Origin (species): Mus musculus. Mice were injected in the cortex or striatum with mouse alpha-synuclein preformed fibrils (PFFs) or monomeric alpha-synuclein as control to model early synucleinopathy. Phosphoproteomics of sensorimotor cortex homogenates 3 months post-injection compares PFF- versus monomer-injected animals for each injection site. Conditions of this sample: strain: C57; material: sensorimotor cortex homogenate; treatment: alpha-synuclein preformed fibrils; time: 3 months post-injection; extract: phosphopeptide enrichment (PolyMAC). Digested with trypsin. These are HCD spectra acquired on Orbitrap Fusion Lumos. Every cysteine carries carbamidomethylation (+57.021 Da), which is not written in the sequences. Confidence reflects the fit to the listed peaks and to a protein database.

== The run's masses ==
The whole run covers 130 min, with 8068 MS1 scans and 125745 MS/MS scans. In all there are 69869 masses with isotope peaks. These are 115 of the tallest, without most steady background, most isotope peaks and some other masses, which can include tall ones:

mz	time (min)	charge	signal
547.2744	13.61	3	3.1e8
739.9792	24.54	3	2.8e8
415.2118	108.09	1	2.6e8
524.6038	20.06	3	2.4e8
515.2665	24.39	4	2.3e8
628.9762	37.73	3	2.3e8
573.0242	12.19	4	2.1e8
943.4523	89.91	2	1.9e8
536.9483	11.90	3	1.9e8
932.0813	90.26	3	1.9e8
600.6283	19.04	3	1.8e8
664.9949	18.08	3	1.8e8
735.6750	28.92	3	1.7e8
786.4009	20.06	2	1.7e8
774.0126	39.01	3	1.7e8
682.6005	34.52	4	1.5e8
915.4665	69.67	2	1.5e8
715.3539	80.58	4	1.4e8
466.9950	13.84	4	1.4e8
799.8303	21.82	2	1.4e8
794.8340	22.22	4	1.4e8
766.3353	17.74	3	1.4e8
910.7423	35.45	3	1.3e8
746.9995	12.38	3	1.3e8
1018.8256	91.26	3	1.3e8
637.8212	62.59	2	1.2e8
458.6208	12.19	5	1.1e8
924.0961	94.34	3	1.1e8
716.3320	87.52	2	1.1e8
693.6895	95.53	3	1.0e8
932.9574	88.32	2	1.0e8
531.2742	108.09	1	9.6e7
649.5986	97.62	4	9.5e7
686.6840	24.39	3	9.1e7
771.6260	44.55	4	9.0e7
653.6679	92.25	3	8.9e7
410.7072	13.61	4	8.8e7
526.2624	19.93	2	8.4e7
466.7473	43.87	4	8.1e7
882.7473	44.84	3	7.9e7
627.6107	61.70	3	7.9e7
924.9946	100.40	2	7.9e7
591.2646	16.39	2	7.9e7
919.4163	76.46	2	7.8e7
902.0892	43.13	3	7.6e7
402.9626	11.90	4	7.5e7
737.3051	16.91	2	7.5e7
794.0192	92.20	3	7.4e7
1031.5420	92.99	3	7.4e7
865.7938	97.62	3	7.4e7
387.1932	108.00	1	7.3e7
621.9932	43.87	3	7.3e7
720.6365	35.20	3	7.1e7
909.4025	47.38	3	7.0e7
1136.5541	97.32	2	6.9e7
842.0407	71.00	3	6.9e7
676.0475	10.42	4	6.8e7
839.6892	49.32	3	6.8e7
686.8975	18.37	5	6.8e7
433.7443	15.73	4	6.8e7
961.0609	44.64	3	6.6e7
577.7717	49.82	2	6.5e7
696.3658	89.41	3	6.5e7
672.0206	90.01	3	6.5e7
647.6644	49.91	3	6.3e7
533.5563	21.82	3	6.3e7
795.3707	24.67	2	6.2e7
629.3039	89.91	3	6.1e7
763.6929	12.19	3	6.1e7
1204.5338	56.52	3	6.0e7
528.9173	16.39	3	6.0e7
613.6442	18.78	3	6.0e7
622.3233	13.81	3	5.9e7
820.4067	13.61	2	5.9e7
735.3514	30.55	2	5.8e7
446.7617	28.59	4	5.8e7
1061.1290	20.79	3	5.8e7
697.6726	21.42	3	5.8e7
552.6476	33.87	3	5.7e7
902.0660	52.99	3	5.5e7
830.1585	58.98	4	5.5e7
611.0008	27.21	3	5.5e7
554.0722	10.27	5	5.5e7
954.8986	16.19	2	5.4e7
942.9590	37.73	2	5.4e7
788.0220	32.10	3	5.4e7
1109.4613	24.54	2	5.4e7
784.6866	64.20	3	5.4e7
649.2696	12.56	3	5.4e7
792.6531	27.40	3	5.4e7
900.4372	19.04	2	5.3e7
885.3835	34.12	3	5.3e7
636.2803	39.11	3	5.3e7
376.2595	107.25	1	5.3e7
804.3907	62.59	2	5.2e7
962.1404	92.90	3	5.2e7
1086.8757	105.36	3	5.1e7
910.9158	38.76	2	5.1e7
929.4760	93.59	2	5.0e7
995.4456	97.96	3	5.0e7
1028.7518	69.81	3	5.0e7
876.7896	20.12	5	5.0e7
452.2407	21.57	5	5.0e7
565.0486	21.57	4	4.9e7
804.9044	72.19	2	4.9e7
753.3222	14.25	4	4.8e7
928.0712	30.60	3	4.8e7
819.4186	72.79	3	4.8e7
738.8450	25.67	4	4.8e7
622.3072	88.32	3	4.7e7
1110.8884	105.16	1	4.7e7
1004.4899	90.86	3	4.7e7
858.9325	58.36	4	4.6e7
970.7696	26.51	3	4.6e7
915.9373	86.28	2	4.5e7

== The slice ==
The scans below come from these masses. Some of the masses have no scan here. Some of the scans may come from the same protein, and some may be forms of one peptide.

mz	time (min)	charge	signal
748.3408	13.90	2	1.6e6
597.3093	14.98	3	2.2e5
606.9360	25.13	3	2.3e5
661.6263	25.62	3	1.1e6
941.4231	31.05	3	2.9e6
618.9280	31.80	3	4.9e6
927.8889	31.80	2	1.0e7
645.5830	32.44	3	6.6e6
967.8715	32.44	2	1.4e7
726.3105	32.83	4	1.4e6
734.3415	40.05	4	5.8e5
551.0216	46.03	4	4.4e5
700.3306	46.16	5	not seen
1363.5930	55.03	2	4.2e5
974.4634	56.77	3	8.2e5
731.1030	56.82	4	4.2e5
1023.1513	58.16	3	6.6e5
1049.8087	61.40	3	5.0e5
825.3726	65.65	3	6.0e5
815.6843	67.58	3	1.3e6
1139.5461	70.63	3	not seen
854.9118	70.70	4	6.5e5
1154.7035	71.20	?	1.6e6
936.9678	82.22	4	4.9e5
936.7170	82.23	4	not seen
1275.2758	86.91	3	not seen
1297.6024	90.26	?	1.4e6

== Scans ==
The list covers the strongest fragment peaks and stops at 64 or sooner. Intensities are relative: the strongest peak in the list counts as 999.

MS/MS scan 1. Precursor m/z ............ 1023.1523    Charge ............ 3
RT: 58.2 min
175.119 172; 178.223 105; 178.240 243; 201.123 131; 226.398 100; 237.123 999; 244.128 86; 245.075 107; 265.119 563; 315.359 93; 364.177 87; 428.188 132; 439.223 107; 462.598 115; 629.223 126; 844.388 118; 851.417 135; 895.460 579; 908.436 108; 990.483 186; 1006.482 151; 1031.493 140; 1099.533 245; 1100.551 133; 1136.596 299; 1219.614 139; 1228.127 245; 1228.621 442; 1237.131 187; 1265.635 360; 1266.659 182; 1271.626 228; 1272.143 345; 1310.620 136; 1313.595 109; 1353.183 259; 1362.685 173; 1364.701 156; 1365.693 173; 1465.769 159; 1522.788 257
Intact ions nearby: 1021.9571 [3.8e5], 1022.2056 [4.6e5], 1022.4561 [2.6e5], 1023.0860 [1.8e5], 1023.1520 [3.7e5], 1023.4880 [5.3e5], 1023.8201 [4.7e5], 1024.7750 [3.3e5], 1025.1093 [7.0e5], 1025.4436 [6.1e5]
Identified fragments: 175.119 -> y1, 895.460 -> y8, 1136.596 -> y10, 1265.635 -> y11, 1364.701 -> y12, 1465.769 -> y13, 1522.788 -> y14, 1237.131 -> y22²⁺, 265.119 -> b2, 428.188 -> b3, 439.223 -> y8-H2O²⁺, 1006.482 -> y9-NH3, 1228.127 -> y22-H2O²⁺, 1228.621 -> y22-NH3²⁺, 1271.626 -> y23-H3PO4²⁺, 1353.183 -> y24-H3PO4²⁺, 1099.533 -> b9-H3PO4, 1310.620 -> b11-H3PO4, 237.123 -> a2, 990.483 -> prec-H3PO4³⁺, 201.123 -> int(TV)
Peptide candidates:
#1 TYYS[Phospho]PVYRSPNHGTVELQGSQTALYR (confidence 45%)
#2 TYYSPVYRS[Phospho]PNHGTVELQGSQTALYR (confidence 40%)

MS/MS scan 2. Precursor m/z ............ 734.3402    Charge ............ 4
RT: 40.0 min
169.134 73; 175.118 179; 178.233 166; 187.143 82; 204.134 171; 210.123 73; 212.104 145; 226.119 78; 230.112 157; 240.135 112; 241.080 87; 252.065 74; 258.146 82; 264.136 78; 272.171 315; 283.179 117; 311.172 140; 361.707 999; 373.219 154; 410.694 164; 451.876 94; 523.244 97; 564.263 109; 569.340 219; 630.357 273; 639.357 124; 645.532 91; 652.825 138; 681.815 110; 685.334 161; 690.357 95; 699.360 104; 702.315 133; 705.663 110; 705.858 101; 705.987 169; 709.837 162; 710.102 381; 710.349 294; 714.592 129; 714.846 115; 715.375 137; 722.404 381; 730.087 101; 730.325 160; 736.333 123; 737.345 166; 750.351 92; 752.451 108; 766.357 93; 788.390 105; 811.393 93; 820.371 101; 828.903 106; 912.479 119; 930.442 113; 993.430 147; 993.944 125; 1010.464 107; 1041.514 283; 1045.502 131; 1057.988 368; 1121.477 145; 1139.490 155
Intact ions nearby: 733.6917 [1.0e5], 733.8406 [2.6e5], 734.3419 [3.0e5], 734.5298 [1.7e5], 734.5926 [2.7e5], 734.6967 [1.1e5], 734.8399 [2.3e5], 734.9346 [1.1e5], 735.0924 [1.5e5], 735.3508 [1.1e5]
Identified fragments: 204.134 -> y2, 1045.502 -> y9, 523.244 -> y9²⁺, 681.815 -> y12²⁺, 1057.988 -> y19²⁺, 705.663 -> y19³⁺, 820.371 -> b7, 410.694 -> b7²⁺, 730.325 -> b13²⁺, 702.315 -> b6-NH3, 722.404 -> b7-H3PO4, 361.707 -> b7-H3PO4²⁺, 652.825 -> b12-H3PO4²⁺, 788.390 -> b15-H3PO4²⁺, 993.944 -> b18-H2O²⁺, 709.837 -> prec-H3PO4⁴⁺, 730.087 -> prec-NH3⁴⁺
Peptide candidates:
#1 RAPT[Phospho]RGTPPWSDGLTTDDSERPQEGK (confidence 45%)
#2 RAPTRGT[Phospho]PPWSDGLTTDDSERPQEGK (confidence 40%)

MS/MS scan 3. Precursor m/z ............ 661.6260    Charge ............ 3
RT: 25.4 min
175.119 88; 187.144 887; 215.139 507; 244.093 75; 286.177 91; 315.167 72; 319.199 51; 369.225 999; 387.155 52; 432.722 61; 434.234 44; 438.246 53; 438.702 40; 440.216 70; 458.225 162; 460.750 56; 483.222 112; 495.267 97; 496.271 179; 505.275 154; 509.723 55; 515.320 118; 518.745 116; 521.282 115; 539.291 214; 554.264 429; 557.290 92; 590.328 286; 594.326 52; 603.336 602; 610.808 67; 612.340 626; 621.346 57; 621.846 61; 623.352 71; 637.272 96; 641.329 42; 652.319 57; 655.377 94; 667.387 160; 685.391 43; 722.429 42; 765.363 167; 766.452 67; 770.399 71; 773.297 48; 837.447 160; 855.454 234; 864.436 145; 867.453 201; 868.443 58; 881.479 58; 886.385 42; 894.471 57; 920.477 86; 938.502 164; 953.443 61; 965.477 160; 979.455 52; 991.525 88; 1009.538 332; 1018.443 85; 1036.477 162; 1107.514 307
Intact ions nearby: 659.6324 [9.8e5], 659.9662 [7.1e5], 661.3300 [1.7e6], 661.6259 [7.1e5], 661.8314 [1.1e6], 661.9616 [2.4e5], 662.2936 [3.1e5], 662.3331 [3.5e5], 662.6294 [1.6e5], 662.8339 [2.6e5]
Identified fragments: 319.199 -> y3, 515.320 -> y5, 483.222 -> y9²⁺, 1018.443 -> b9, 509.723 -> b9²⁺, 655.377 -> y7-H3PO4, 867.453 -> y9-H3PO4, 434.234 -> y9-H3PO4²⁺, 773.297 -> b7-H2O, 387.155 -> b7-H2O²⁺, 886.385 -> b8-H2O
Peptide candidates:
#1 KSHSS[Phospho]PSLNPDAS[Phospho]PVTAK (confidence 55%)
#2 KSHS[Phospho]SPSLNPDAS[Phospho]PVTAK (confidence 15%)
#3 KS[Phospho]HSSPSLNPDAS[Phospho]PVTAK (confidence 15%)
#4 KSHSSPS[Phospho]LNPDAS[Phospho]PVTAK (confidence 5%)

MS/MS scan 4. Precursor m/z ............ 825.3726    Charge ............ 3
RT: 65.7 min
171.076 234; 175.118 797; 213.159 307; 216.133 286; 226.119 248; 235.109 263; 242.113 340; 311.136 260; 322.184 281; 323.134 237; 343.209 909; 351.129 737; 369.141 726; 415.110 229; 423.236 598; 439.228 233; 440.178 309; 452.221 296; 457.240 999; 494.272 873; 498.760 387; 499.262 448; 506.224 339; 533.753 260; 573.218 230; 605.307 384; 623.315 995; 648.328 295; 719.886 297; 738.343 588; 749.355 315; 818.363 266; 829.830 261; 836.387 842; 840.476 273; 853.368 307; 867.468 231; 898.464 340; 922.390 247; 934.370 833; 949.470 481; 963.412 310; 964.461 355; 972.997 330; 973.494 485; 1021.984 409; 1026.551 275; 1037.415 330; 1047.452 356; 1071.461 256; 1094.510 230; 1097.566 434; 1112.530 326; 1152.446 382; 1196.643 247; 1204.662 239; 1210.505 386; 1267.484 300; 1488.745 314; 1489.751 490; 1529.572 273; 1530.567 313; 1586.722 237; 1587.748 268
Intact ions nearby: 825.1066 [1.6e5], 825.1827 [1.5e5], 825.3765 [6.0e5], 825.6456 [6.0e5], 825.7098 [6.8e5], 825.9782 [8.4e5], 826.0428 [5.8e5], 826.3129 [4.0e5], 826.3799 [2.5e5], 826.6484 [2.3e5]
Identified fragments: 175.118 -> y1, 343.209 -> y3, 934.370 -> y8, 1047.452 -> y9, 1210.505 -> y10, 499.262 -> y5-H3PO4, 749.355 -> y7-H3PO4, 836.387 -> y8-H3PO4, 949.470 -> y9-H3PO4, 1112.530 -> y10-H3PO4, 1586.722 -> y14-H3PO4, 1021.984 -> y19-H3PO4²⁺, 242.113 -> int(PGS), 457.240 -> int(PGSSK)
Peptide candidates:
#1 GLYPGSSKPS[Phospho]PIYISSYSS[Phospho]PAR (confidence 55%)
#2 GLYPGSSKPS[Phospho]PIYISSYS[Phospho]SPAR (confidence 15%)
#3 GLYPGSS[Phospho]KPSPIYISSYSS[Phospho]PAR (confidence 5%)
#4 GLYPGS[Phospho]SKPSPIYISSYSS[Phospho]PAR (confidence 5%)

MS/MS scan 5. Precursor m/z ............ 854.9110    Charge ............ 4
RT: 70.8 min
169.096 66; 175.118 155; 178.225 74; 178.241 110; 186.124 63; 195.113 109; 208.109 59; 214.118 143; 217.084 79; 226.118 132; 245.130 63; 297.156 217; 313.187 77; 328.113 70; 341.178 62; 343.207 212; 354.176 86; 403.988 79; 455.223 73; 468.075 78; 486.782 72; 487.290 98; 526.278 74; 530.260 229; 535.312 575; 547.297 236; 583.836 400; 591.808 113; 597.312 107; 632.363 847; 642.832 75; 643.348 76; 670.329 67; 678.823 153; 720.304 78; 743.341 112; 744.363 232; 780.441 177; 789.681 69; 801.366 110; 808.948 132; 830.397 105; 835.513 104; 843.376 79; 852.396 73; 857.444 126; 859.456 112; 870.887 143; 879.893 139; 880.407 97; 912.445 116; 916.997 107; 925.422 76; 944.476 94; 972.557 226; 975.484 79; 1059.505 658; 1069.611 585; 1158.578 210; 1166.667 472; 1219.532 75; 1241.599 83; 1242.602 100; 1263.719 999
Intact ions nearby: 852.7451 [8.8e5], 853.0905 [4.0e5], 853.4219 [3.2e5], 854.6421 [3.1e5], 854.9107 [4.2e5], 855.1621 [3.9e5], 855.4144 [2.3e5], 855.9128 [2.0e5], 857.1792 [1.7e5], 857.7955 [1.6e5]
Identified fragments: 175.118 -> y1, 547.297 -> y5, 972.557 -> y9, 486.782 -> y9²⁺, 1069.611 -> y10, 535.312 -> y10²⁺, 1166.667 -> y11, 583.836 -> y11²⁺, 1263.719 -> y12, 632.363 -> y12²⁺, 780.441 -> y15²⁺, 808.948 -> y16²⁺, 859.456 -> y17²⁺, 916.997 -> y18²⁺, 245.130 -> b2, 744.363 -> b6, 857.444 -> b7, 944.476 -> b8, 1059.505 -> b9, 530.260 -> b9²⁺, 1158.578 -> b10, 643.348 -> y6-NH3, 1241.599 -> b11-H3PO4, 678.823 -> b12-H3PO4²⁺, 743.341 -> b13-H3PO4²⁺, 879.893 -> b16-H3PO4²⁺, 169.096 -> int(PA), 195.113 -> int(PP), 226.118 -> int(QP), 297.156 -> int(PAQ), 313.187 -> int(PSK), 354.176 -> int(GPAQ), 1242.602 -> b11-H3PO4 isotope
Peptide candidates:
#1 FPVREDLSDVT[Phospho]DEDTGPAQPPPPSKLPGAFR via the M+1 peak (confidence 95%)

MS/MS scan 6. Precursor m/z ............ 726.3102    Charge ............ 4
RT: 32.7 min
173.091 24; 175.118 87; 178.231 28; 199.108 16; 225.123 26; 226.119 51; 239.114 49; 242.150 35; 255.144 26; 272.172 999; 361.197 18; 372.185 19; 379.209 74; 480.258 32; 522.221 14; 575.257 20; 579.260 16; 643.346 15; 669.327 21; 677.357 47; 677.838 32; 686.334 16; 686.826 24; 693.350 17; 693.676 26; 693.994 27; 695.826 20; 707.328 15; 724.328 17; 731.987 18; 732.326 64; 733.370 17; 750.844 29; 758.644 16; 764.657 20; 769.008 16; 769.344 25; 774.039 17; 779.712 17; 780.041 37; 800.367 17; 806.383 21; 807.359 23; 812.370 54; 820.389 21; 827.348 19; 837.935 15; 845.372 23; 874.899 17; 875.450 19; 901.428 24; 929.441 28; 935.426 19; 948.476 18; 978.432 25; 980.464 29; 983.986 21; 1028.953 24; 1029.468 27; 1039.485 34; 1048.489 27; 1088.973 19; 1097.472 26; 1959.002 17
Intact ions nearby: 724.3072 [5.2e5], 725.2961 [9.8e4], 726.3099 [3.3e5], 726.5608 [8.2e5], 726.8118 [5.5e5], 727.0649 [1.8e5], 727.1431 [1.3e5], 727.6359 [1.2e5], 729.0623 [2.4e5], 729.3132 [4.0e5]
Identified fragments: 175.118 -> y1, 272.172 -> y2, 643.346 -> y5, 242.150 -> b2, 379.209 -> b3, 480.258 -> b4, 820.389 -> b8, 935.426 -> b9, 255.144 -> y2-NH3, 225.123 -> b2-NH3, 361.197 -> b3-H2O, 827.348 -> b16-H3PO4²⁺, 173.091 -> int(AT), 226.119 -> int(GPA), 239.114 -> int(HT), 372.185 -> int(QKD)
Peptide candidates:
#1 LQHTGPADDGATRS[Phospho]PS[Phospho]IDS[Phospho]IQKDPR (confidence 50%)
#2 LQHTGPADDGAT[Phospho]RS[Phospho]PSIDS[Phospho]IQKDPR (confidence 25%)
#3 LQHTGPADDGAT[Phospho]RS[Phospho]PS[Phospho]IDSIQKDPR (confidence 5%)
#4 LQHTGPADDGAT[Phospho]RSPS[Phospho]IDS[Phospho]IQKDPR (confidence 5%)

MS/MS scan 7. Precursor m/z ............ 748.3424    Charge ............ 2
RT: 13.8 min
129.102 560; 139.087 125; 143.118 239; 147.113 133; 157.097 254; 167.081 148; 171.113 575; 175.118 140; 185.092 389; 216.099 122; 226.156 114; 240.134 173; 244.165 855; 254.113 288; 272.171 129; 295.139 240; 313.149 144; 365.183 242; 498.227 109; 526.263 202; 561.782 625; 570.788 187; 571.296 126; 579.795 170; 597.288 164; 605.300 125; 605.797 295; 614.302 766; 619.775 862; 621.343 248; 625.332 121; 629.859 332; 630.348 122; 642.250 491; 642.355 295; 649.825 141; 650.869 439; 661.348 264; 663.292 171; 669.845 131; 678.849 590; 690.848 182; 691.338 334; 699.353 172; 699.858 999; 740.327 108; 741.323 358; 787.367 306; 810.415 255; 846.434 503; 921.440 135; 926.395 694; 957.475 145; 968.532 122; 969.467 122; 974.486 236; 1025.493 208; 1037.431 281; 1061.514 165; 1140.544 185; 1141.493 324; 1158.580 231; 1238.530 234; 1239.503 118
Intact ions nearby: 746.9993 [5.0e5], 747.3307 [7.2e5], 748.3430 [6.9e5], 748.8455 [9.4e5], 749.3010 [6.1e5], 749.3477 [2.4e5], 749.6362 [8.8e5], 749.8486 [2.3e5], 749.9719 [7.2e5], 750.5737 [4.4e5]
Identified fragments: 147.113 -> y1, 244.165 -> y2, 642.250 -> y6, 741.323 -> y7, 926.395 -> y9, 1141.493 -> y11, 1238.530 -> y12, 619.775 -> y12²⁺, 663.292 -> y13²⁺, 171.113 -> b2, 129.102 -> y1-H2O, 226.156 -> y2-H2O, 1037.431 -> y10-NH3, 570.788 -> y12-H3PO4²⁺, 614.302 -> y13-H3PO4²⁺, 649.825 -> y14-H3PO4²⁺, 240.134 -> b3-H2O, 143.118 -> a2, 699.353 -> prec-H3PO4²⁺, 295.139 -> int(PSQ-H2O), 313.149 -> int(PSQ), 498.227 -> int(PSQGQ)
Peptide candidates:
#1 VASPSQGQVGSSS[Phospho]PK (confidence 70%)
#2 VASPSQGQVGSS[Phospho]SPK (confidence 10%)
#3 VAS[Phospho]PSQGQVGSSSPK (confidence 10%)
#4 VASPSQGQVGS[Phospho]SSPK (confidence 10%)

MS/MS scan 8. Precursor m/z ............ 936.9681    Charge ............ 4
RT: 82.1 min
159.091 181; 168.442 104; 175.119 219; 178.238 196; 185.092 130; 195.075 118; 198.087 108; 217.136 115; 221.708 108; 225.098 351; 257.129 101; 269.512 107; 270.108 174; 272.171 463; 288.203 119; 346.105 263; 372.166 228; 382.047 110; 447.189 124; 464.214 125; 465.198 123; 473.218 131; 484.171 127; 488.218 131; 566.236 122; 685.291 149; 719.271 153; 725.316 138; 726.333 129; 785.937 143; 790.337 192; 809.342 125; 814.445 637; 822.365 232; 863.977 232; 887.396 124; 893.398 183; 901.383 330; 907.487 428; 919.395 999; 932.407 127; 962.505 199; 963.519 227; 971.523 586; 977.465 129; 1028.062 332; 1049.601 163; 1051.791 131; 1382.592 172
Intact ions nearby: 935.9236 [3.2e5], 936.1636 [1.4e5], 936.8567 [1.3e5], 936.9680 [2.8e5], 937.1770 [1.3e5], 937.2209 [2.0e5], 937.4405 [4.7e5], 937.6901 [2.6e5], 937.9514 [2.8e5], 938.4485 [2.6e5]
Identified fragments: 175.119 -> y1, 272.171 -> y2, 785.937 -> y15²⁺, 814.445 -> y16²⁺, 863.977 -> y17²⁺, 907.487 -> y18²⁺, 971.523 -> y19²⁺, 1028.062 -> y20²⁺, 225.098 -> b2, 962.505 -> y19-H2O²⁺, 893.398 -> b16-NH3²⁺
Peptide candidates:
#1 SHPSLSTTNQQMS[Phospho]PIIQSVGSTSSSPALLGIREPR via the M+1 peak (confidence 30%)
#2 SHPS[Phospho]LSTTNQQMSPIIQSVGSTSSSPALLGIREPR via the M+1 peak (confidence 20%)
#3 SHPSLS[Phospho]TTNQQMSPIIQSVGSTSSSPALLGIREPR via the M+1 peak (confidence 15%)
#4 SHPSLST[Phospho]TNQQMSPIIQSVGSTSSSPALLGIREPR via the M+1 peak (confidence 5%)

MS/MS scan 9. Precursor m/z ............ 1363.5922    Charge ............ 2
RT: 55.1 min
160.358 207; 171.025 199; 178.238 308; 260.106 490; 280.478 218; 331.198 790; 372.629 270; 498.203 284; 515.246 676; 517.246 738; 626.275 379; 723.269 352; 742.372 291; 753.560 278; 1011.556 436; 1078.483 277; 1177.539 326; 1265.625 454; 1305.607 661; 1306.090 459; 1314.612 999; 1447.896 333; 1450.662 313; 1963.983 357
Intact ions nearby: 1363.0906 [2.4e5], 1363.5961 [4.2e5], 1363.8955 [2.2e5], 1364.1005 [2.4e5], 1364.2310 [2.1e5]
Identified fragments: 331.198 -> y3, 498.203 -> y4, 260.106 -> b2, 517.246 -> b4, 1078.483 -> b9, 1177.539 -> b10, 515.246 -> y5-H3PO4, 723.269 -> y6-H2O, 742.372 -> y7-H3PO4, 1450.662 -> y13-H3PO4
Peptide candidates:
#1 MQKEFGEDLVEQNSSYVQDS[Phospho]PSK via the M+1 peak (confidence 90%)

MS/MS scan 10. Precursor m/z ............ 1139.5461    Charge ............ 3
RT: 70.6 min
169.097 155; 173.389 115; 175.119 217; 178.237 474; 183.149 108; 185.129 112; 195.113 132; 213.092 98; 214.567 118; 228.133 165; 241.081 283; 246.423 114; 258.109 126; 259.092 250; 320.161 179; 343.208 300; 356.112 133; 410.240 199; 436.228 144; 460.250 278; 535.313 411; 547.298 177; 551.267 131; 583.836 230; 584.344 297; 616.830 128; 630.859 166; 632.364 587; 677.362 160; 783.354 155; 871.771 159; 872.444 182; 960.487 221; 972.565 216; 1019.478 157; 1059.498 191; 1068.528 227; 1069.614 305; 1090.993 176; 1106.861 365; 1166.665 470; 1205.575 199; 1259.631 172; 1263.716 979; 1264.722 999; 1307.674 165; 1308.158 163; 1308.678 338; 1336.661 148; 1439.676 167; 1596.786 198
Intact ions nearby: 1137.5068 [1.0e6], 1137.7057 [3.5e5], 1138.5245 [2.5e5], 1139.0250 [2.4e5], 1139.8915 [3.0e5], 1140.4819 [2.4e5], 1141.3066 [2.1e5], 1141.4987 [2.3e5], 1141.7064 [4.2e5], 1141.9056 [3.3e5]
Identified fragments: 175.119 -> y1, 547.298 -> y5, 972.565 -> y9, 1069.614 -> y10, 535.313 -> y10²⁺, 1166.665 -> y11, 583.836 -> y11²⁺, 1263.716 -> y12, 632.364 -> y12²⁺, 1059.498 -> b9, 1259.631 -> b11, 410.240 -> int(PPSK), 1264.722 -> y12 isotope
Peptide candidates:
#1 FPVREDLSDVTDEDT[Phospho]GPAQPPPPSKLPGAFR via the M+1 peak (confidence 50%)
#2 FPVREDLSDVT[Phospho]DEDTGPAQPPPPSKLPGAFR via the M+1 peak (confidence 25%)
#3 FPVREDLS[Phospho]DVTDEDTGPAQPPPPSKLPGAFR via the M+1 peak (confidence 10%)

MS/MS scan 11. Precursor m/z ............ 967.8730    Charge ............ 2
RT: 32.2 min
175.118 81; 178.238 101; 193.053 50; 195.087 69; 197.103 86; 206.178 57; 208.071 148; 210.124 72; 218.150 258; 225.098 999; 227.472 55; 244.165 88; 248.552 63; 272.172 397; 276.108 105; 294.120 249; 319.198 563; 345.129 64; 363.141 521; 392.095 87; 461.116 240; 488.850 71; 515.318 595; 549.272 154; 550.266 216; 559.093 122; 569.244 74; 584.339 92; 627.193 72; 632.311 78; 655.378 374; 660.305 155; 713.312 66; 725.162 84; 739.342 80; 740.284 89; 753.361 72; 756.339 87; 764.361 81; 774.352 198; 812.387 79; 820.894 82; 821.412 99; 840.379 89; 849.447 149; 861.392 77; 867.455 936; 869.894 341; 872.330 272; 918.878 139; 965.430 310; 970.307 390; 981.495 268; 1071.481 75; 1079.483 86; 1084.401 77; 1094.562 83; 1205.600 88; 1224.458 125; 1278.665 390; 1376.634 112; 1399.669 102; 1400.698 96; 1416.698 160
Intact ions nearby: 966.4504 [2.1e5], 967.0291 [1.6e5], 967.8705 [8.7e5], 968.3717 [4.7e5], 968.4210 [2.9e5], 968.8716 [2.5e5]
Identified fragments: 218.150 -> y2, 319.198 -> y3, 515.318 -> y5, 753.361 -> y7, 965.430 -> y9, 1079.483 -> y10, 1376.634 -> y13, 225.098 -> b2, 392.095 -> b3, 559.093 -> b4, 970.307 -> b8, 584.339 -> y6-H3PO4, 655.378 -> y7-H3PO4, 867.455 -> y9-H3PO4, 981.495 -> y10-H3PO4, 1278.665 -> y13-H3PO4, 294.120 -> b3-H3PO4, 461.116 -> b4-H3PO4, 725.162 -> b6-H2O, 872.330 -> b8-H3PO4, 1084.401 -> b10-H3PO4, 197.103 -> a2, 918.878 -> prec-H3PO4²⁺
Peptide candidates:
#1 SHS[Phospho]S[Phospho]PSLNPDAS[Phospho]PVTAK (confidence 98%)

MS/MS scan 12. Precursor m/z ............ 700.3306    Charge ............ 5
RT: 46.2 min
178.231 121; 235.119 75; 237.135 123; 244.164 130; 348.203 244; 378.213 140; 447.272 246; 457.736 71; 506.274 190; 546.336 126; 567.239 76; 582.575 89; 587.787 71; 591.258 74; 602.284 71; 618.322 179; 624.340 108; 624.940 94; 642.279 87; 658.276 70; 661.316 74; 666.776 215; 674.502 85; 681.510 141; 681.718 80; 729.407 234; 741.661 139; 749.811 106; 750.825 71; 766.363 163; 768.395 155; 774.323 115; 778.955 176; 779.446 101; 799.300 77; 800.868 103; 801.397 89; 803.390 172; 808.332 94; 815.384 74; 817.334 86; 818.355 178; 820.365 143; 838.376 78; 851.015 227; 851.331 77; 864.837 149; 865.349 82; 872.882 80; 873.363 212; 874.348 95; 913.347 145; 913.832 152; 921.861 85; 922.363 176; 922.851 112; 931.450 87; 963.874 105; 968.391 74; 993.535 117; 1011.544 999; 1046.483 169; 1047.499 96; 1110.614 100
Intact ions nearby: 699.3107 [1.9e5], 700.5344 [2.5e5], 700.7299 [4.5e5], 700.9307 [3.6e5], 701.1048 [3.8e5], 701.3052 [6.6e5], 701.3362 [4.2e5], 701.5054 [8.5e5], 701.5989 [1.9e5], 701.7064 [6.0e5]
Identified fragments: 244.164 -> y2, 1011.544 -> y9, 506.274 -> y9²⁺, 1110.614 -> y10, 624.340 -> y11²⁺, 729.407 -> y13²⁺, 778.955 -> y14²⁺, 864.837 -> b14²⁺, 921.861 -> b15²⁺, 993.535 -> y9-H2O, 666.776 -> b11-H3PO4²⁺, 799.300 -> b13-NH3²⁺, 913.347 -> b15-NH3²⁺, 348.203 -> int(PIH), 447.272 -> int(VPIH), 922.363 -> b15²⁺ isotope
Peptide candidates:
#1 QMSDRRENDMS[Phospho]PSNNVVPIHVPPTTENKPK (confidence 75%)
#2 QMS[Phospho]DRRENDMSPSNNVVPIHVPPTTENKPK (confidence 10%)

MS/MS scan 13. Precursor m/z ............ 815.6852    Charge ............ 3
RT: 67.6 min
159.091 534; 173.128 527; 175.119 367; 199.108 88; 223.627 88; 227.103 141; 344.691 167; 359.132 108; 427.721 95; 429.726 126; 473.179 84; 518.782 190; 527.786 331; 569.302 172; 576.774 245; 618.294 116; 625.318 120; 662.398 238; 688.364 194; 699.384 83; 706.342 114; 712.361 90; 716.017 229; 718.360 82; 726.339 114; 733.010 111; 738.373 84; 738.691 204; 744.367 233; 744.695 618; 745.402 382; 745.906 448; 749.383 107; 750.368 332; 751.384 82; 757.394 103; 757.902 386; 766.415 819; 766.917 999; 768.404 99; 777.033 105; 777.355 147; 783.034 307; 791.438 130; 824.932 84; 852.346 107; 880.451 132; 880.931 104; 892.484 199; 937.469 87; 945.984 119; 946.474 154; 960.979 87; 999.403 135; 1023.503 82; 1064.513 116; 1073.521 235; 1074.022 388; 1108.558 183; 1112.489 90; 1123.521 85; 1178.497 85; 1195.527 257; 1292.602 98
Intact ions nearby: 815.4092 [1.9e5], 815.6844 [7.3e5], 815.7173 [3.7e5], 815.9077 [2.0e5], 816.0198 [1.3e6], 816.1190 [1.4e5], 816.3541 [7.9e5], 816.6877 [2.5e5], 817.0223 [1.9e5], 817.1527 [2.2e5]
Identified fragments: 175.119 -> y1, 223.627 -> y3²⁺, 688.364 -> y5, 344.691 -> y5²⁺, 576.774 -> y9²⁺, 359.132 -> b3, 473.179 -> b4, 852.346 -> b7, 999.403 -> b8, 1112.489 -> b9, 429.726 -> y7-H3PO4²⁺, 527.786 -> y9-H3PO4²⁺, 618.294 -> y10-H3PO4²⁺, 1195.527 -> b10-H3PO4, 783.034 -> prec-H3PO4³⁺, 159.091 -> imm W
Peptide candidates:
#1 DGWNQNHFIT[Phospho]PVS[Phospho]TLERDR (confidence 55%)
#2 DGWNQNHFIT[Phospho]PVST[Phospho]LERDR (confidence 40%)

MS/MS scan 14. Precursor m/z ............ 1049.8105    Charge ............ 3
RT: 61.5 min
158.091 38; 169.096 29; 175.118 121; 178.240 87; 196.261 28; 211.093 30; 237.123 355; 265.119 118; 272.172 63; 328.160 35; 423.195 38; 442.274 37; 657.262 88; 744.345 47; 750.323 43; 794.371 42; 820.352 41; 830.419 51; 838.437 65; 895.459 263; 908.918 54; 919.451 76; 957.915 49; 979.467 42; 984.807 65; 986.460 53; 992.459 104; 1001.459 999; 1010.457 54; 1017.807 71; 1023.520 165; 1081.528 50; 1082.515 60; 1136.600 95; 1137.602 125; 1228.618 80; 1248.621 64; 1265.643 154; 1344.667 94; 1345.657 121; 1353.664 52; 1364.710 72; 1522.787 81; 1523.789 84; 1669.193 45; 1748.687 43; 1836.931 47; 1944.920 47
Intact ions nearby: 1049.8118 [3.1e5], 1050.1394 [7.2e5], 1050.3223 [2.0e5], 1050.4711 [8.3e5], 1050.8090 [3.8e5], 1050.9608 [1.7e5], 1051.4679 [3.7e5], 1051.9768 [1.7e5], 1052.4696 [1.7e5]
Identified fragments: 175.118 -> y1, 838.437 -> y7, 895.459 -> y8, 1023.520 -> y9, 1136.600 -> y10, 1265.643 -> y11, 1364.710 -> y12, 1522.787 -> y14, 830.419 -> y15²⁺, 265.119 -> b2, 158.091 -> y1-NH3, 1248.621 -> y11-NH3, 1010.457 -> y18-H2O²⁺, 237.123 -> a2, 1137.602 -> y10 isotope, 1523.789 -> y14 isotope
Peptide candidates:
#1 TYYS[Phospho]PVYRS[Phospho]PNHGTVELQGSQTALYR (confidence 50%)
#2 TYY[Phospho]S[Phospho]PVYRSPNHGTVELQGSQTALYR (confidence 10%)
#3 TYYS[Phospho]PVY[Phospho]RSPNHGTVELQGSQTALYR (confidence 5%)
#4 TYY[Phospho]SPVYRS[Phospho]PNHGTVELQGSQTALYR (confidence 5%)

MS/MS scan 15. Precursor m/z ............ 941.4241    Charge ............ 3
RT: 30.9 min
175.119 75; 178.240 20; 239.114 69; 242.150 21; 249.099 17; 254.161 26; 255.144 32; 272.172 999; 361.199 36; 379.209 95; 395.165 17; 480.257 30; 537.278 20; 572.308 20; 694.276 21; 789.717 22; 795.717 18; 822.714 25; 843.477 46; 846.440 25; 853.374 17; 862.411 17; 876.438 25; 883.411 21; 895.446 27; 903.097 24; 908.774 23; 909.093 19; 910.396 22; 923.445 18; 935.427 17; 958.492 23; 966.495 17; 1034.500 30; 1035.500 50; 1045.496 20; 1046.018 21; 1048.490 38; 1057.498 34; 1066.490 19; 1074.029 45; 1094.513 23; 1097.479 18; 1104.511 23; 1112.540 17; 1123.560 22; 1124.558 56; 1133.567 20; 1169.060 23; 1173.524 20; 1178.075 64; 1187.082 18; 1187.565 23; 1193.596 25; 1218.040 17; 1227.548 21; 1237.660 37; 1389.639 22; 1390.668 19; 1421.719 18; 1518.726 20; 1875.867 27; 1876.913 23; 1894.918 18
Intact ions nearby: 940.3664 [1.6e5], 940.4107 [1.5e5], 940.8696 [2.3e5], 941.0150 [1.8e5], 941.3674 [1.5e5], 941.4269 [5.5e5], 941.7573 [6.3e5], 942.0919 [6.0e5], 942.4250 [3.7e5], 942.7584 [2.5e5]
Identified fragments: 175.119 -> y1, 272.172 -> y2, 843.477 -> y7, 958.492 -> y8, 242.150 -> b2, 379.209 -> b3, 480.257 -> b4, 537.278 -> b5, 935.427 -> b9, 254.161 -> y2-H2O, 255.144 -> y2-NH3, 1237.660 -> y11-H3PO4, 1094.513 -> y20-H3PO4²⁺, 361.199 -> b3-H2O, 239.114 -> int(HT)
Peptide candidates:
#1 LQHTGPADDGATRS[Phospho]PS[Phospho]IDSIQKDPR (confidence 75%)
#2 LQHTGPADDGAT[Phospho]RSPS[Phospho]IDSIQKDPR (confidence 10%)
#3 LQHTGPADDGAT[Phospho]RS[Phospho]PSIDSIQKDPR (confidence 5%)

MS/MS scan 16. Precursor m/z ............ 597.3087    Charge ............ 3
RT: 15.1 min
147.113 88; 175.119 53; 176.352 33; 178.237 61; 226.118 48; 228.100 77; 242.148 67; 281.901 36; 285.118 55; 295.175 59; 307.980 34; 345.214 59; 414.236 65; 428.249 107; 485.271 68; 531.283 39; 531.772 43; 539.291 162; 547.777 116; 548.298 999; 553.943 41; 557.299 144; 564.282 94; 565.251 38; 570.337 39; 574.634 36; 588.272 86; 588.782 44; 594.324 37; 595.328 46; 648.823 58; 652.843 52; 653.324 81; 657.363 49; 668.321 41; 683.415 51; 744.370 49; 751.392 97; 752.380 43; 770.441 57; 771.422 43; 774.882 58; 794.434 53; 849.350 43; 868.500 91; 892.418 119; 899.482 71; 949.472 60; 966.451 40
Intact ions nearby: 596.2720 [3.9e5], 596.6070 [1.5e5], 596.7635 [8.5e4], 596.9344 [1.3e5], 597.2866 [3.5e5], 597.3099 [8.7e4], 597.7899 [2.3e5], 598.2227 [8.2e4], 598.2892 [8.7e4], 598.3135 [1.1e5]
Identified fragments: 147.113 -> y1, 428.249 -> y4, 892.418 -> y8, 653.324 -> y12²⁺, 774.882 -> y14²⁺, 242.148 -> b2, 485.271 -> b4, 794.434 -> y8-H3PO4, 414.236 -> int(PSTK)
Peptide candidates:
#1 IQKDPSTKPVTS[Phospho]PPSK (confidence 75%)
#2 IQKDPSTKPVT[Phospho]SPPSK (confidence 15%)

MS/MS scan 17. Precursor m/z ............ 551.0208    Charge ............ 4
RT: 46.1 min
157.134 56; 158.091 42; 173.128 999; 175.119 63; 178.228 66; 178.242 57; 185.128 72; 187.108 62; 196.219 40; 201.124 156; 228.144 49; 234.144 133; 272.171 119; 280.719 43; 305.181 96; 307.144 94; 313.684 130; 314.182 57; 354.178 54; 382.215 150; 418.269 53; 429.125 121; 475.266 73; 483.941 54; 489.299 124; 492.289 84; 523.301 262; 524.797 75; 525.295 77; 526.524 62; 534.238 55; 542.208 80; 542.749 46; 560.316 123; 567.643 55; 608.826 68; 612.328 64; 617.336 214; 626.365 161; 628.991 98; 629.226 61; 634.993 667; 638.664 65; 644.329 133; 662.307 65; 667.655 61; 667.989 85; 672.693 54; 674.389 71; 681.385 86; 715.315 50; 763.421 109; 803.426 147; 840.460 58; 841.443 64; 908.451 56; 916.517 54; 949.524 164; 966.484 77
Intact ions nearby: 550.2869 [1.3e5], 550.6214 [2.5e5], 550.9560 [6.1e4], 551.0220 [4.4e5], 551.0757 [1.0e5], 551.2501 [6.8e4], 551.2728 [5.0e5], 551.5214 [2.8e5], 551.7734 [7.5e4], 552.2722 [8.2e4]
Identified fragments: 234.144 -> y2, 305.181 -> y3, 418.269 -> y4, 489.299 -> y5, 626.365 -> y6, 313.684 -> y6²⁺, 763.421 -> y7, 382.215 -> y7²⁺, 949.524 -> y9, 475.266 -> y9²⁺, 524.797 -> y10²⁺, 560.316 -> y11²⁺, 617.336 -> y12²⁺, 681.385 -> y13²⁺, 492.289 -> y14³⁺, 667.655 -> y18³⁺, 201.124 -> b2, 608.826 -> y12-NH3²⁺, 173.128 -> a2, 526.524 -> prec-H3PO4⁴⁺, 157.134 -> int(AL-CO), 185.128 -> int(AL), 187.108 -> int(VS), 314.182 -> int(KNA), 525.295 -> y10²⁺ isotope, 667.989 -> y18³⁺ isotope
Peptide candidates:
#1 SLS[Phospho]DEDLKNAVSVHHALASK (confidence 95%)
#2 S[Phospho]LSDEDLKNAVSVHHALASK (confidence 5%)

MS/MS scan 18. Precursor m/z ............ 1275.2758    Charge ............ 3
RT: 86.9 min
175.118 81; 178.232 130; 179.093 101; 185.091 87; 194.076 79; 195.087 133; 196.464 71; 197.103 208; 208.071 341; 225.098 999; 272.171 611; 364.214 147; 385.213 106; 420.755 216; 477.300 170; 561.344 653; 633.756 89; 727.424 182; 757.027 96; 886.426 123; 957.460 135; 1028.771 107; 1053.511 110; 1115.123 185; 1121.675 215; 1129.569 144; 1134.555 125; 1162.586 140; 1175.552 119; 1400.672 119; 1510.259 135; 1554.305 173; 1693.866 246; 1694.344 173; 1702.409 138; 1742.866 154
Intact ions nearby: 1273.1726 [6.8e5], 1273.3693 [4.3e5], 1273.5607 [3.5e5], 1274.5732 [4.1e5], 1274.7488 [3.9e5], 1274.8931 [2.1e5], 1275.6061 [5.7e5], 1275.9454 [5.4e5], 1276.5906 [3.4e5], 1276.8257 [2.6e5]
Identified fragments: 175.118 -> y1, 272.171 -> y2, 727.424 -> y6, 364.214 -> y6²⁺, 420.755 -> y7²⁺, 477.300 -> y8²⁺, 1121.675 -> y10, 561.344 -> y10²⁺, 225.098 -> b2, 1053.511 -> b10, 197.103 -> a2, 185.091 -> int(PS)
Peptide candidates:
#1 SHPSLSTTNQQMS[Phospho]PIIQSVGSTSSS[Phospho]PALLGIREPR (confidence 15%)
#2 SHPS[Phospho]LSTTNQQMSPIIQSVGSTSSS[Phospho]PALLGIREPR (confidence 5%)
#3 SHPSLS[Phospho]TTNQQMSPIIQSVGSTSSS[Phospho]PALLGIREPR (confidence 5%)
#4 SHPSLSTTNQQMSPIIQS[Phospho]VGSTSSS[Phospho]PALLGIREPR (confidence 5%)

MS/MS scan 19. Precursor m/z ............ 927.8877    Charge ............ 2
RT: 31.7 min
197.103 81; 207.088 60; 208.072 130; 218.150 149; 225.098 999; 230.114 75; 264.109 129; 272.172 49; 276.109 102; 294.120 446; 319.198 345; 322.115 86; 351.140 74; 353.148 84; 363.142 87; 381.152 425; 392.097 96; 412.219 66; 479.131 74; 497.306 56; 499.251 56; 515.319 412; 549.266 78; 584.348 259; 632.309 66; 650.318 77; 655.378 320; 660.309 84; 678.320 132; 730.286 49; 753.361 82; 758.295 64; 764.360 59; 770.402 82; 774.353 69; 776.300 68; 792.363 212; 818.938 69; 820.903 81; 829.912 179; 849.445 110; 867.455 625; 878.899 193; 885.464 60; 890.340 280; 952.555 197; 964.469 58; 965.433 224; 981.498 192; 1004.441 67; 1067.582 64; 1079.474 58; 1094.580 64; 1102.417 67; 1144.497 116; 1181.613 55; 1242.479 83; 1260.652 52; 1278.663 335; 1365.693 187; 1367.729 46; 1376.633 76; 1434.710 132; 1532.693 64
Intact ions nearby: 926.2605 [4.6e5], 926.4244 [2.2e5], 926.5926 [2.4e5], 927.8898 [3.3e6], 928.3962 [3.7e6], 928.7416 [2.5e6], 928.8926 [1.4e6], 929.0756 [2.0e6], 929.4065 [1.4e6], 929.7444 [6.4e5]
Against scan 11, this peptide measures about 79.97 Da lighter. Shared peaks include scan 11's b3, y2, y3, y5, y7, y9, y10 and y13. Moved by the same mass: scan 11's b4 to 479.131, b8 to 890.340.
Identified fragments: 218.150 -> y2, 319.198 -> y3, 515.319 -> y5, 753.361 -> y7, 965.433 -> y9, 1079.474 -> y10, 1376.633 -> y13, 225.098 -> b2, 392.097 -> b3, 479.131 -> b4, 776.300 -> b7, 890.340 -> b8, 1102.417 -> b10, 497.306 -> y5-H2O, 655.378 -> y7-H3PO4, 770.402 -> y8-H3PO4, 867.455 -> y9-H3PO4, 981.498 -> y10-H3PO4, 1094.580 -> y11-H3PO4, 1181.613 -> y12-H3PO4, 1278.663 -> y13-H3PO4, 1365.693 -> y14-H3PO4, 1532.693 -> y15-H3PO4, 207.088 -> b2-H2O, 294.120 -> b3-H3PO4, 381.152 -> b4-H3PO4, 678.320 -> b7-H3PO4, 758.295 -> b7-H2O, 792.363 -> b8-H3PO4, 1004.441 -> b10-H3PO4, 1242.479 -> b12-H3PO4, 197.103 -> a2, 878.899 -> prec-H3PO4²⁺, 412.219 -> int(PSLN)
Peptide candidates:
#1 SHS[Phospho]SPSLNPDAS[Phospho]PVTAK (confidence 95%)

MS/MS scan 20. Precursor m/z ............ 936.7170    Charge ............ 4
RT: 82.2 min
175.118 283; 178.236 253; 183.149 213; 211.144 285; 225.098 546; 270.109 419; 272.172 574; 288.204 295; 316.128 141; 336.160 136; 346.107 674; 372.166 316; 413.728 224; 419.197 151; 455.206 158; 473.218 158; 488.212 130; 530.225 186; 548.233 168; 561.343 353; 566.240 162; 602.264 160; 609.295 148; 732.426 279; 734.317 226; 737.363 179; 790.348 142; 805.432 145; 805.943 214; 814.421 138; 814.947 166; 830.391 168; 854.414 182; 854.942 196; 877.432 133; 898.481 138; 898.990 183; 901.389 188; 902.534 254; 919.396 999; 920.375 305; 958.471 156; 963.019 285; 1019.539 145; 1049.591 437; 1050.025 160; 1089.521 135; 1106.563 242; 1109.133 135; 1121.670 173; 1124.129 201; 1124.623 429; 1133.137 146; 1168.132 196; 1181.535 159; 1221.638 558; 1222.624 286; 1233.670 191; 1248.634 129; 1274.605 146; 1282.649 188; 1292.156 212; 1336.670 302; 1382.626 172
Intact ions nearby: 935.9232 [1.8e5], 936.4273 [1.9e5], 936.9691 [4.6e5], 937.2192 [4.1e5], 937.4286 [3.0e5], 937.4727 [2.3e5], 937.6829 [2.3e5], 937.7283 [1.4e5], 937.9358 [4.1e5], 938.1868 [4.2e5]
Identified fragments: 175.118 -> y1, 272.172 -> y2, 1121.670 -> y10, 561.343 -> y10²⁺, 854.414 -> y16²⁺, 225.098 -> b2, 609.295 -> b6, 1181.535 -> b11, 805.432 -> y16-H3PO4²⁺, 898.481 -> y18-H3PO4²⁺, 1124.129 -> y22-H3PO4²⁺, 1382.626 -> b13-NH3, 898.990 -> y18-H3PO4²⁺ isotope, 1124.623 -> y22-H3PO4²⁺ isotope
Peptide candidates:
#1 SHPSLSTTNQQMSPIIQSVGSTSSS[Phospho]PALLGIREPR (confidence 25%)
#2 SHPSLSTTNQQMSPIIQSVGS[Phospho]TSSSPALLGIREPR (confidence 20%)
#3 SHPSLSTTNQQMSPIIQSVGSTS[Phospho]SSPALLGIREPR (confidence 15%)
#4 SHPSLSTTNQQMSPIIQSVGST[Phospho]SSSPALLGIREPR (confidence 10%)

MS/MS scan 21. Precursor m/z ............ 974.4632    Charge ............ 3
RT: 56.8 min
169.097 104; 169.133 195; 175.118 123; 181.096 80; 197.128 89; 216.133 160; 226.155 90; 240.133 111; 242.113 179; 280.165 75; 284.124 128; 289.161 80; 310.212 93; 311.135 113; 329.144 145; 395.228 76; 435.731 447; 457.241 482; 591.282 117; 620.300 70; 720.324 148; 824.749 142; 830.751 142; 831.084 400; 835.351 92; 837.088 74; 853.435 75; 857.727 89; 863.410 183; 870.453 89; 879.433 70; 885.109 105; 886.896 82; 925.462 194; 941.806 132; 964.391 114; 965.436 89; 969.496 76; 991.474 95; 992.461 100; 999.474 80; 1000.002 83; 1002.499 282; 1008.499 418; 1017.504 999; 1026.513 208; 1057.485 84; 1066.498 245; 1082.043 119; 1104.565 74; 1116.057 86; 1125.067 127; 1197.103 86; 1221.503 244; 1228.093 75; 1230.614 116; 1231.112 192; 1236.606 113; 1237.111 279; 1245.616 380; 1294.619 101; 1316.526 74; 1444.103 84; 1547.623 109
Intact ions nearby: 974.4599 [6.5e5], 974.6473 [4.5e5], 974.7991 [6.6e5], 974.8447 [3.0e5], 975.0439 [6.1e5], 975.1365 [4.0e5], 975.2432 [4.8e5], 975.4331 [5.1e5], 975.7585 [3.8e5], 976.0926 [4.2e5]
Identified fragments: 175.118 -> y1, 289.161 -> y2, 870.453 -> y7, 435.731 -> y7²⁺, 1066.498 -> y18²⁺, 1294.619 -> y23²⁺, 863.410 -> y23³⁺, 853.435 -> y7-NH3, 1026.513 -> y9-H3PO4, 925.462 -> y16-H3PO4²⁺, 965.436 -> y16-H2O²⁺, 1017.504 -> y18-H3PO4²⁺, 1057.485 -> y18-H2O²⁺, 1125.067 -> y20-H3PO4²⁺, 1197.103 -> y22-H3PO4²⁺, 1245.616 -> y23-H3PO4²⁺, 941.806 -> prec-H3PO4³⁺, 242.113 -> int(PGS), 329.144 -> int(PGSS), 395.228 -> int(PSPI), 457.241 -> int(PGSSK)
Peptide candidates:
#1 GLYPGSSKPSPIYISSYSS[Phospho]PAREQNR (confidence 80%)

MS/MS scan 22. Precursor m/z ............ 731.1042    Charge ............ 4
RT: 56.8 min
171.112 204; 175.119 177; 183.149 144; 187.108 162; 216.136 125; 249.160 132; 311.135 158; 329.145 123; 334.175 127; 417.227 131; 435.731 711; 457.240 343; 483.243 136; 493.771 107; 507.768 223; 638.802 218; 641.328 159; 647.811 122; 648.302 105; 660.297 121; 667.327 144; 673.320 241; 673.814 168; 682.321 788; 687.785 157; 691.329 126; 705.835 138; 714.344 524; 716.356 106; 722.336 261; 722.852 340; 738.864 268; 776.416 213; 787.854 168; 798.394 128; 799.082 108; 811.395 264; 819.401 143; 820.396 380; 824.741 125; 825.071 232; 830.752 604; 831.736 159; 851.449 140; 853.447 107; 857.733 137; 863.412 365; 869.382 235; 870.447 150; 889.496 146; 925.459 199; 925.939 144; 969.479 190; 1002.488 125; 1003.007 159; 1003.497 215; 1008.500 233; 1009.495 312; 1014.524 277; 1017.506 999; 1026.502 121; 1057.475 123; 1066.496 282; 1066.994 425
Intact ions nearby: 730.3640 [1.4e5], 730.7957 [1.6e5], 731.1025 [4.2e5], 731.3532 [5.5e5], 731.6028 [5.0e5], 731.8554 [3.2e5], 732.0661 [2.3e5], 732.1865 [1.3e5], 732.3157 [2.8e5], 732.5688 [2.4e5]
Identified fragments: 175.119 -> y1, 417.227 -> y3, 870.447 -> y7, 435.731 -> y7²⁺, 687.785 -> y11²⁺, 787.854 -> y13²⁺, 869.382 -> y14²⁺, 925.939 -> y15²⁺, 1066.496 -> y18²⁺, 863.412 -> y23³⁺, 647.811 -> y23⁴⁺, 171.112 -> b2, 334.175 -> b3, 1026.502 -> y9-H3PO4, 638.802 -> y11-H3PO4²⁺, 682.321 -> y12-H3PO4²⁺, 738.864 -> y13-H3PO4²⁺, 820.396 -> y14-H3PO4²⁺, 925.459 -> y16-H3PO4²⁺, 1017.506 -> y18-H3PO4²⁺, 1057.475 -> y18-H2O²⁺, 216.136 -> int(SK), 329.145 -> int(PGSS), 457.240 -> int(PGSSK), 1066.994 -> y18²⁺ isotope
Peptide candidates:
#1 GLYPGSSKPSPIYISSYSS[Phospho]PAREQNR (confidence 55%)
#2 GLYPGSSKPSPIYISSYS[Phospho]SPAREQNR (confidence 15%)
#3 GLYPGSSKPSPIYISS[Phospho]YSSPAREQNR (confidence 15%)
#4 GLYPGSSKPSPIYIS[Phospho]SYSSPAREQNR (confidence 5%)

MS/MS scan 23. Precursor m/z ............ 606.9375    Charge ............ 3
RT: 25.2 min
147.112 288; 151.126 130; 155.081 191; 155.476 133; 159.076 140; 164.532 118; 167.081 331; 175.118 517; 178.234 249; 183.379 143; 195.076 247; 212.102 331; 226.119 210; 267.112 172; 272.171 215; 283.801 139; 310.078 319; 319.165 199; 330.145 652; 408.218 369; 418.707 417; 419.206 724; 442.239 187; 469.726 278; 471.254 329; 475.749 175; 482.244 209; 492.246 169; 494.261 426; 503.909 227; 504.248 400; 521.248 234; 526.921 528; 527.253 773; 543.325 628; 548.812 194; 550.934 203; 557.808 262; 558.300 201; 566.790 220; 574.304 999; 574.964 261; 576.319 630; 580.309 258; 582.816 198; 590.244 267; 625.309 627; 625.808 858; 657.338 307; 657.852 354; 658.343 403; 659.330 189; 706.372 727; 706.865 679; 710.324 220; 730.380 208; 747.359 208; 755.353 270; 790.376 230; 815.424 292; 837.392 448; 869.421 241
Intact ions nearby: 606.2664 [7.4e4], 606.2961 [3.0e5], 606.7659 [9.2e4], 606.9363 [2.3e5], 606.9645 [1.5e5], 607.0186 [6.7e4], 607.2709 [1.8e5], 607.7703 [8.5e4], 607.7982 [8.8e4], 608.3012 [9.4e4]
Identified fragments: 175.118 -> y1, 543.325 -> y5, 272.171 -> y5²⁺, 710.324 -> y6, 625.309 -> y11²⁺, 755.353 -> y13²⁺, 503.909 -> y13³⁺, 310.078 -> b3, 576.319 -> y11-H3PO4²⁺, 657.852 -> y12-H3PO4²⁺, 706.372 -> y13-H3PO4²⁺, 212.102 -> b3-H3PO4, 504.248 -> y13³⁺ isotope, 625.808 -> y11²⁺ isotope
Peptide candidates:
#1 AAS[Phospho]PYSQRPAS[Phospho]PTAVR (confidence 85%)

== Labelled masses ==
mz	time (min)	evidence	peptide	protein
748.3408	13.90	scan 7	VASPSQGQVGSSS[Phospho]PK (site uncertain)	Pkp4
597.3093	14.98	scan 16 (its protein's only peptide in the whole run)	IQKDPSTKPVTS[Phospho]PPSK (site uncertain)	Peak1 (rests on one peptide)
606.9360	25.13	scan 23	AAS[Phospho]PYSQRPAS[Phospho]PTAVR	Pkp4
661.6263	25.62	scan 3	KSHSS[Phospho]PSLNPDAS[Phospho]PVTAK (site uncertain)	Psd3
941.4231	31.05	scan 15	LQHTGPADDGATRS[Phospho]PS[Phospho]IDSIQKDPR (site uncertain)	Pkp4
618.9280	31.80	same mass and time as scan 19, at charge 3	SHS[Phospho]SPSLNPDAS[Phospho]PVTAK	Psd3
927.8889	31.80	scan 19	SHS[Phospho]SPSLNPDAS[Phospho]PVTAK	Psd3
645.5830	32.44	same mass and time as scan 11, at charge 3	SHS[Phospho]S[Phospho]PSLNPDAS[Phospho]PVTAK	Psd3
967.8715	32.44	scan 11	SHS[Phospho]S[Phospho]PSLNPDAS[Phospho]PVTAK	Psd3
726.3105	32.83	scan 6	LQHTGPADDGATRS[Phospho]PS[Phospho]IDS[Phospho]IQKDPR (site uncertain)	Pkp4
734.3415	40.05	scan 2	RAPT[Phospho]RGTPPWSDGLTTDDSERPQEGK (site uncertain)	Rabl6
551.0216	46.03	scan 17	SLS[Phospho]DEDLKNAVSVHHALASK (site uncertain)	Psd3
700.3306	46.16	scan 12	QMSDRRENDMS[Phospho]PSNNVVPIHVPPTTENKPK (site uncertain)	Rab11a
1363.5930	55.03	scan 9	MQKEFGEDLVEQNSSYVQDS[Phospho]PSK via the M+1 peak	Rnmt
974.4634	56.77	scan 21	GLYPGSSKPSPIYISSYSS[Phospho]PAREQNR (uncertain)	Pkp4, if the peptide is right
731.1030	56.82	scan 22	GLYPGSSKPSPIYISSYSS[Phospho]PAREQNR (site uncertain)	Pkp4
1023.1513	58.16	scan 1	TYYS[Phospho]PVYRSPNHGTVELQGSQTALYR (site uncertain)	Pkp4
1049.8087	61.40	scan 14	TYYS[Phospho]PVYRS[Phospho]PNHGTVELQGSQTALYR (uncertain)	Pkp4, if the peptide is right
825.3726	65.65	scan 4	GLYPGSSKPS[Phospho]PIYISSYSS[Phospho]PAR (site uncertain)	Pkp4
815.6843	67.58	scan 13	DGWNQNHFIT[Phospho]PVS[Phospho]TLERDR (site uncertain)	Pkp4
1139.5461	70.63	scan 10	FPVREDLSDVTDEDT[Phospho]GPAQPPPPSKLPGAFR via the M+1 peak (site uncertain)	Rabl6
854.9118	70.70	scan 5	FPVREDLSDVT[Phospho]DEDTGPAQPPPPSKLPGAFR via the M+1 peak	Rabl6
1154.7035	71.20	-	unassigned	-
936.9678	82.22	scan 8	SHPSLSTTNQQMS[Phospho]PIIQSVGSTSSSPALLGIREPR via the M+1 peak (only a guess)	Pkp4, if the peptide is right
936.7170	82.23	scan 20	SHPSLSTTNQQMSPIIQSVGSTSSS[Phospho]PALLGIREPR (only a guess)	Pkp4, if the peptide is right
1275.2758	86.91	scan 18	SHPSLSTTNQQMS[Phospho]PIIQSVGSTSSS[Phospho]PALLGIREPR (only a guess)	Pkp4, if the peptide is right
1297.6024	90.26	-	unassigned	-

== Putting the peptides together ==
- Scans 1, 4, 6, 7, 13, 15, 22 and 23: 7 peptides of Plakophilin-4 (Pkp4, Q68FH0). These scans cover residues 270-285, 324-338, 418-443, 496-520, 1003-1021 and 1081-1106 of its 1190 residues. Scans 8, 14, 18, 20 and 21 may belong here too.
- Scans 2, 5 and 10: 2 peptides of Rab-like protein 6 (Rabl6, Q5U3K5). These scans cover residues 520-545 and 587-617 of its 725 residues.
- Scans 3, 11, 17 and 19: 3 peptides of PH and SEC7 domain-containing protein 3 (Psd3, Q2PFD7). These scans cover residues 825-844 and 997-1014 of its 1037 residues.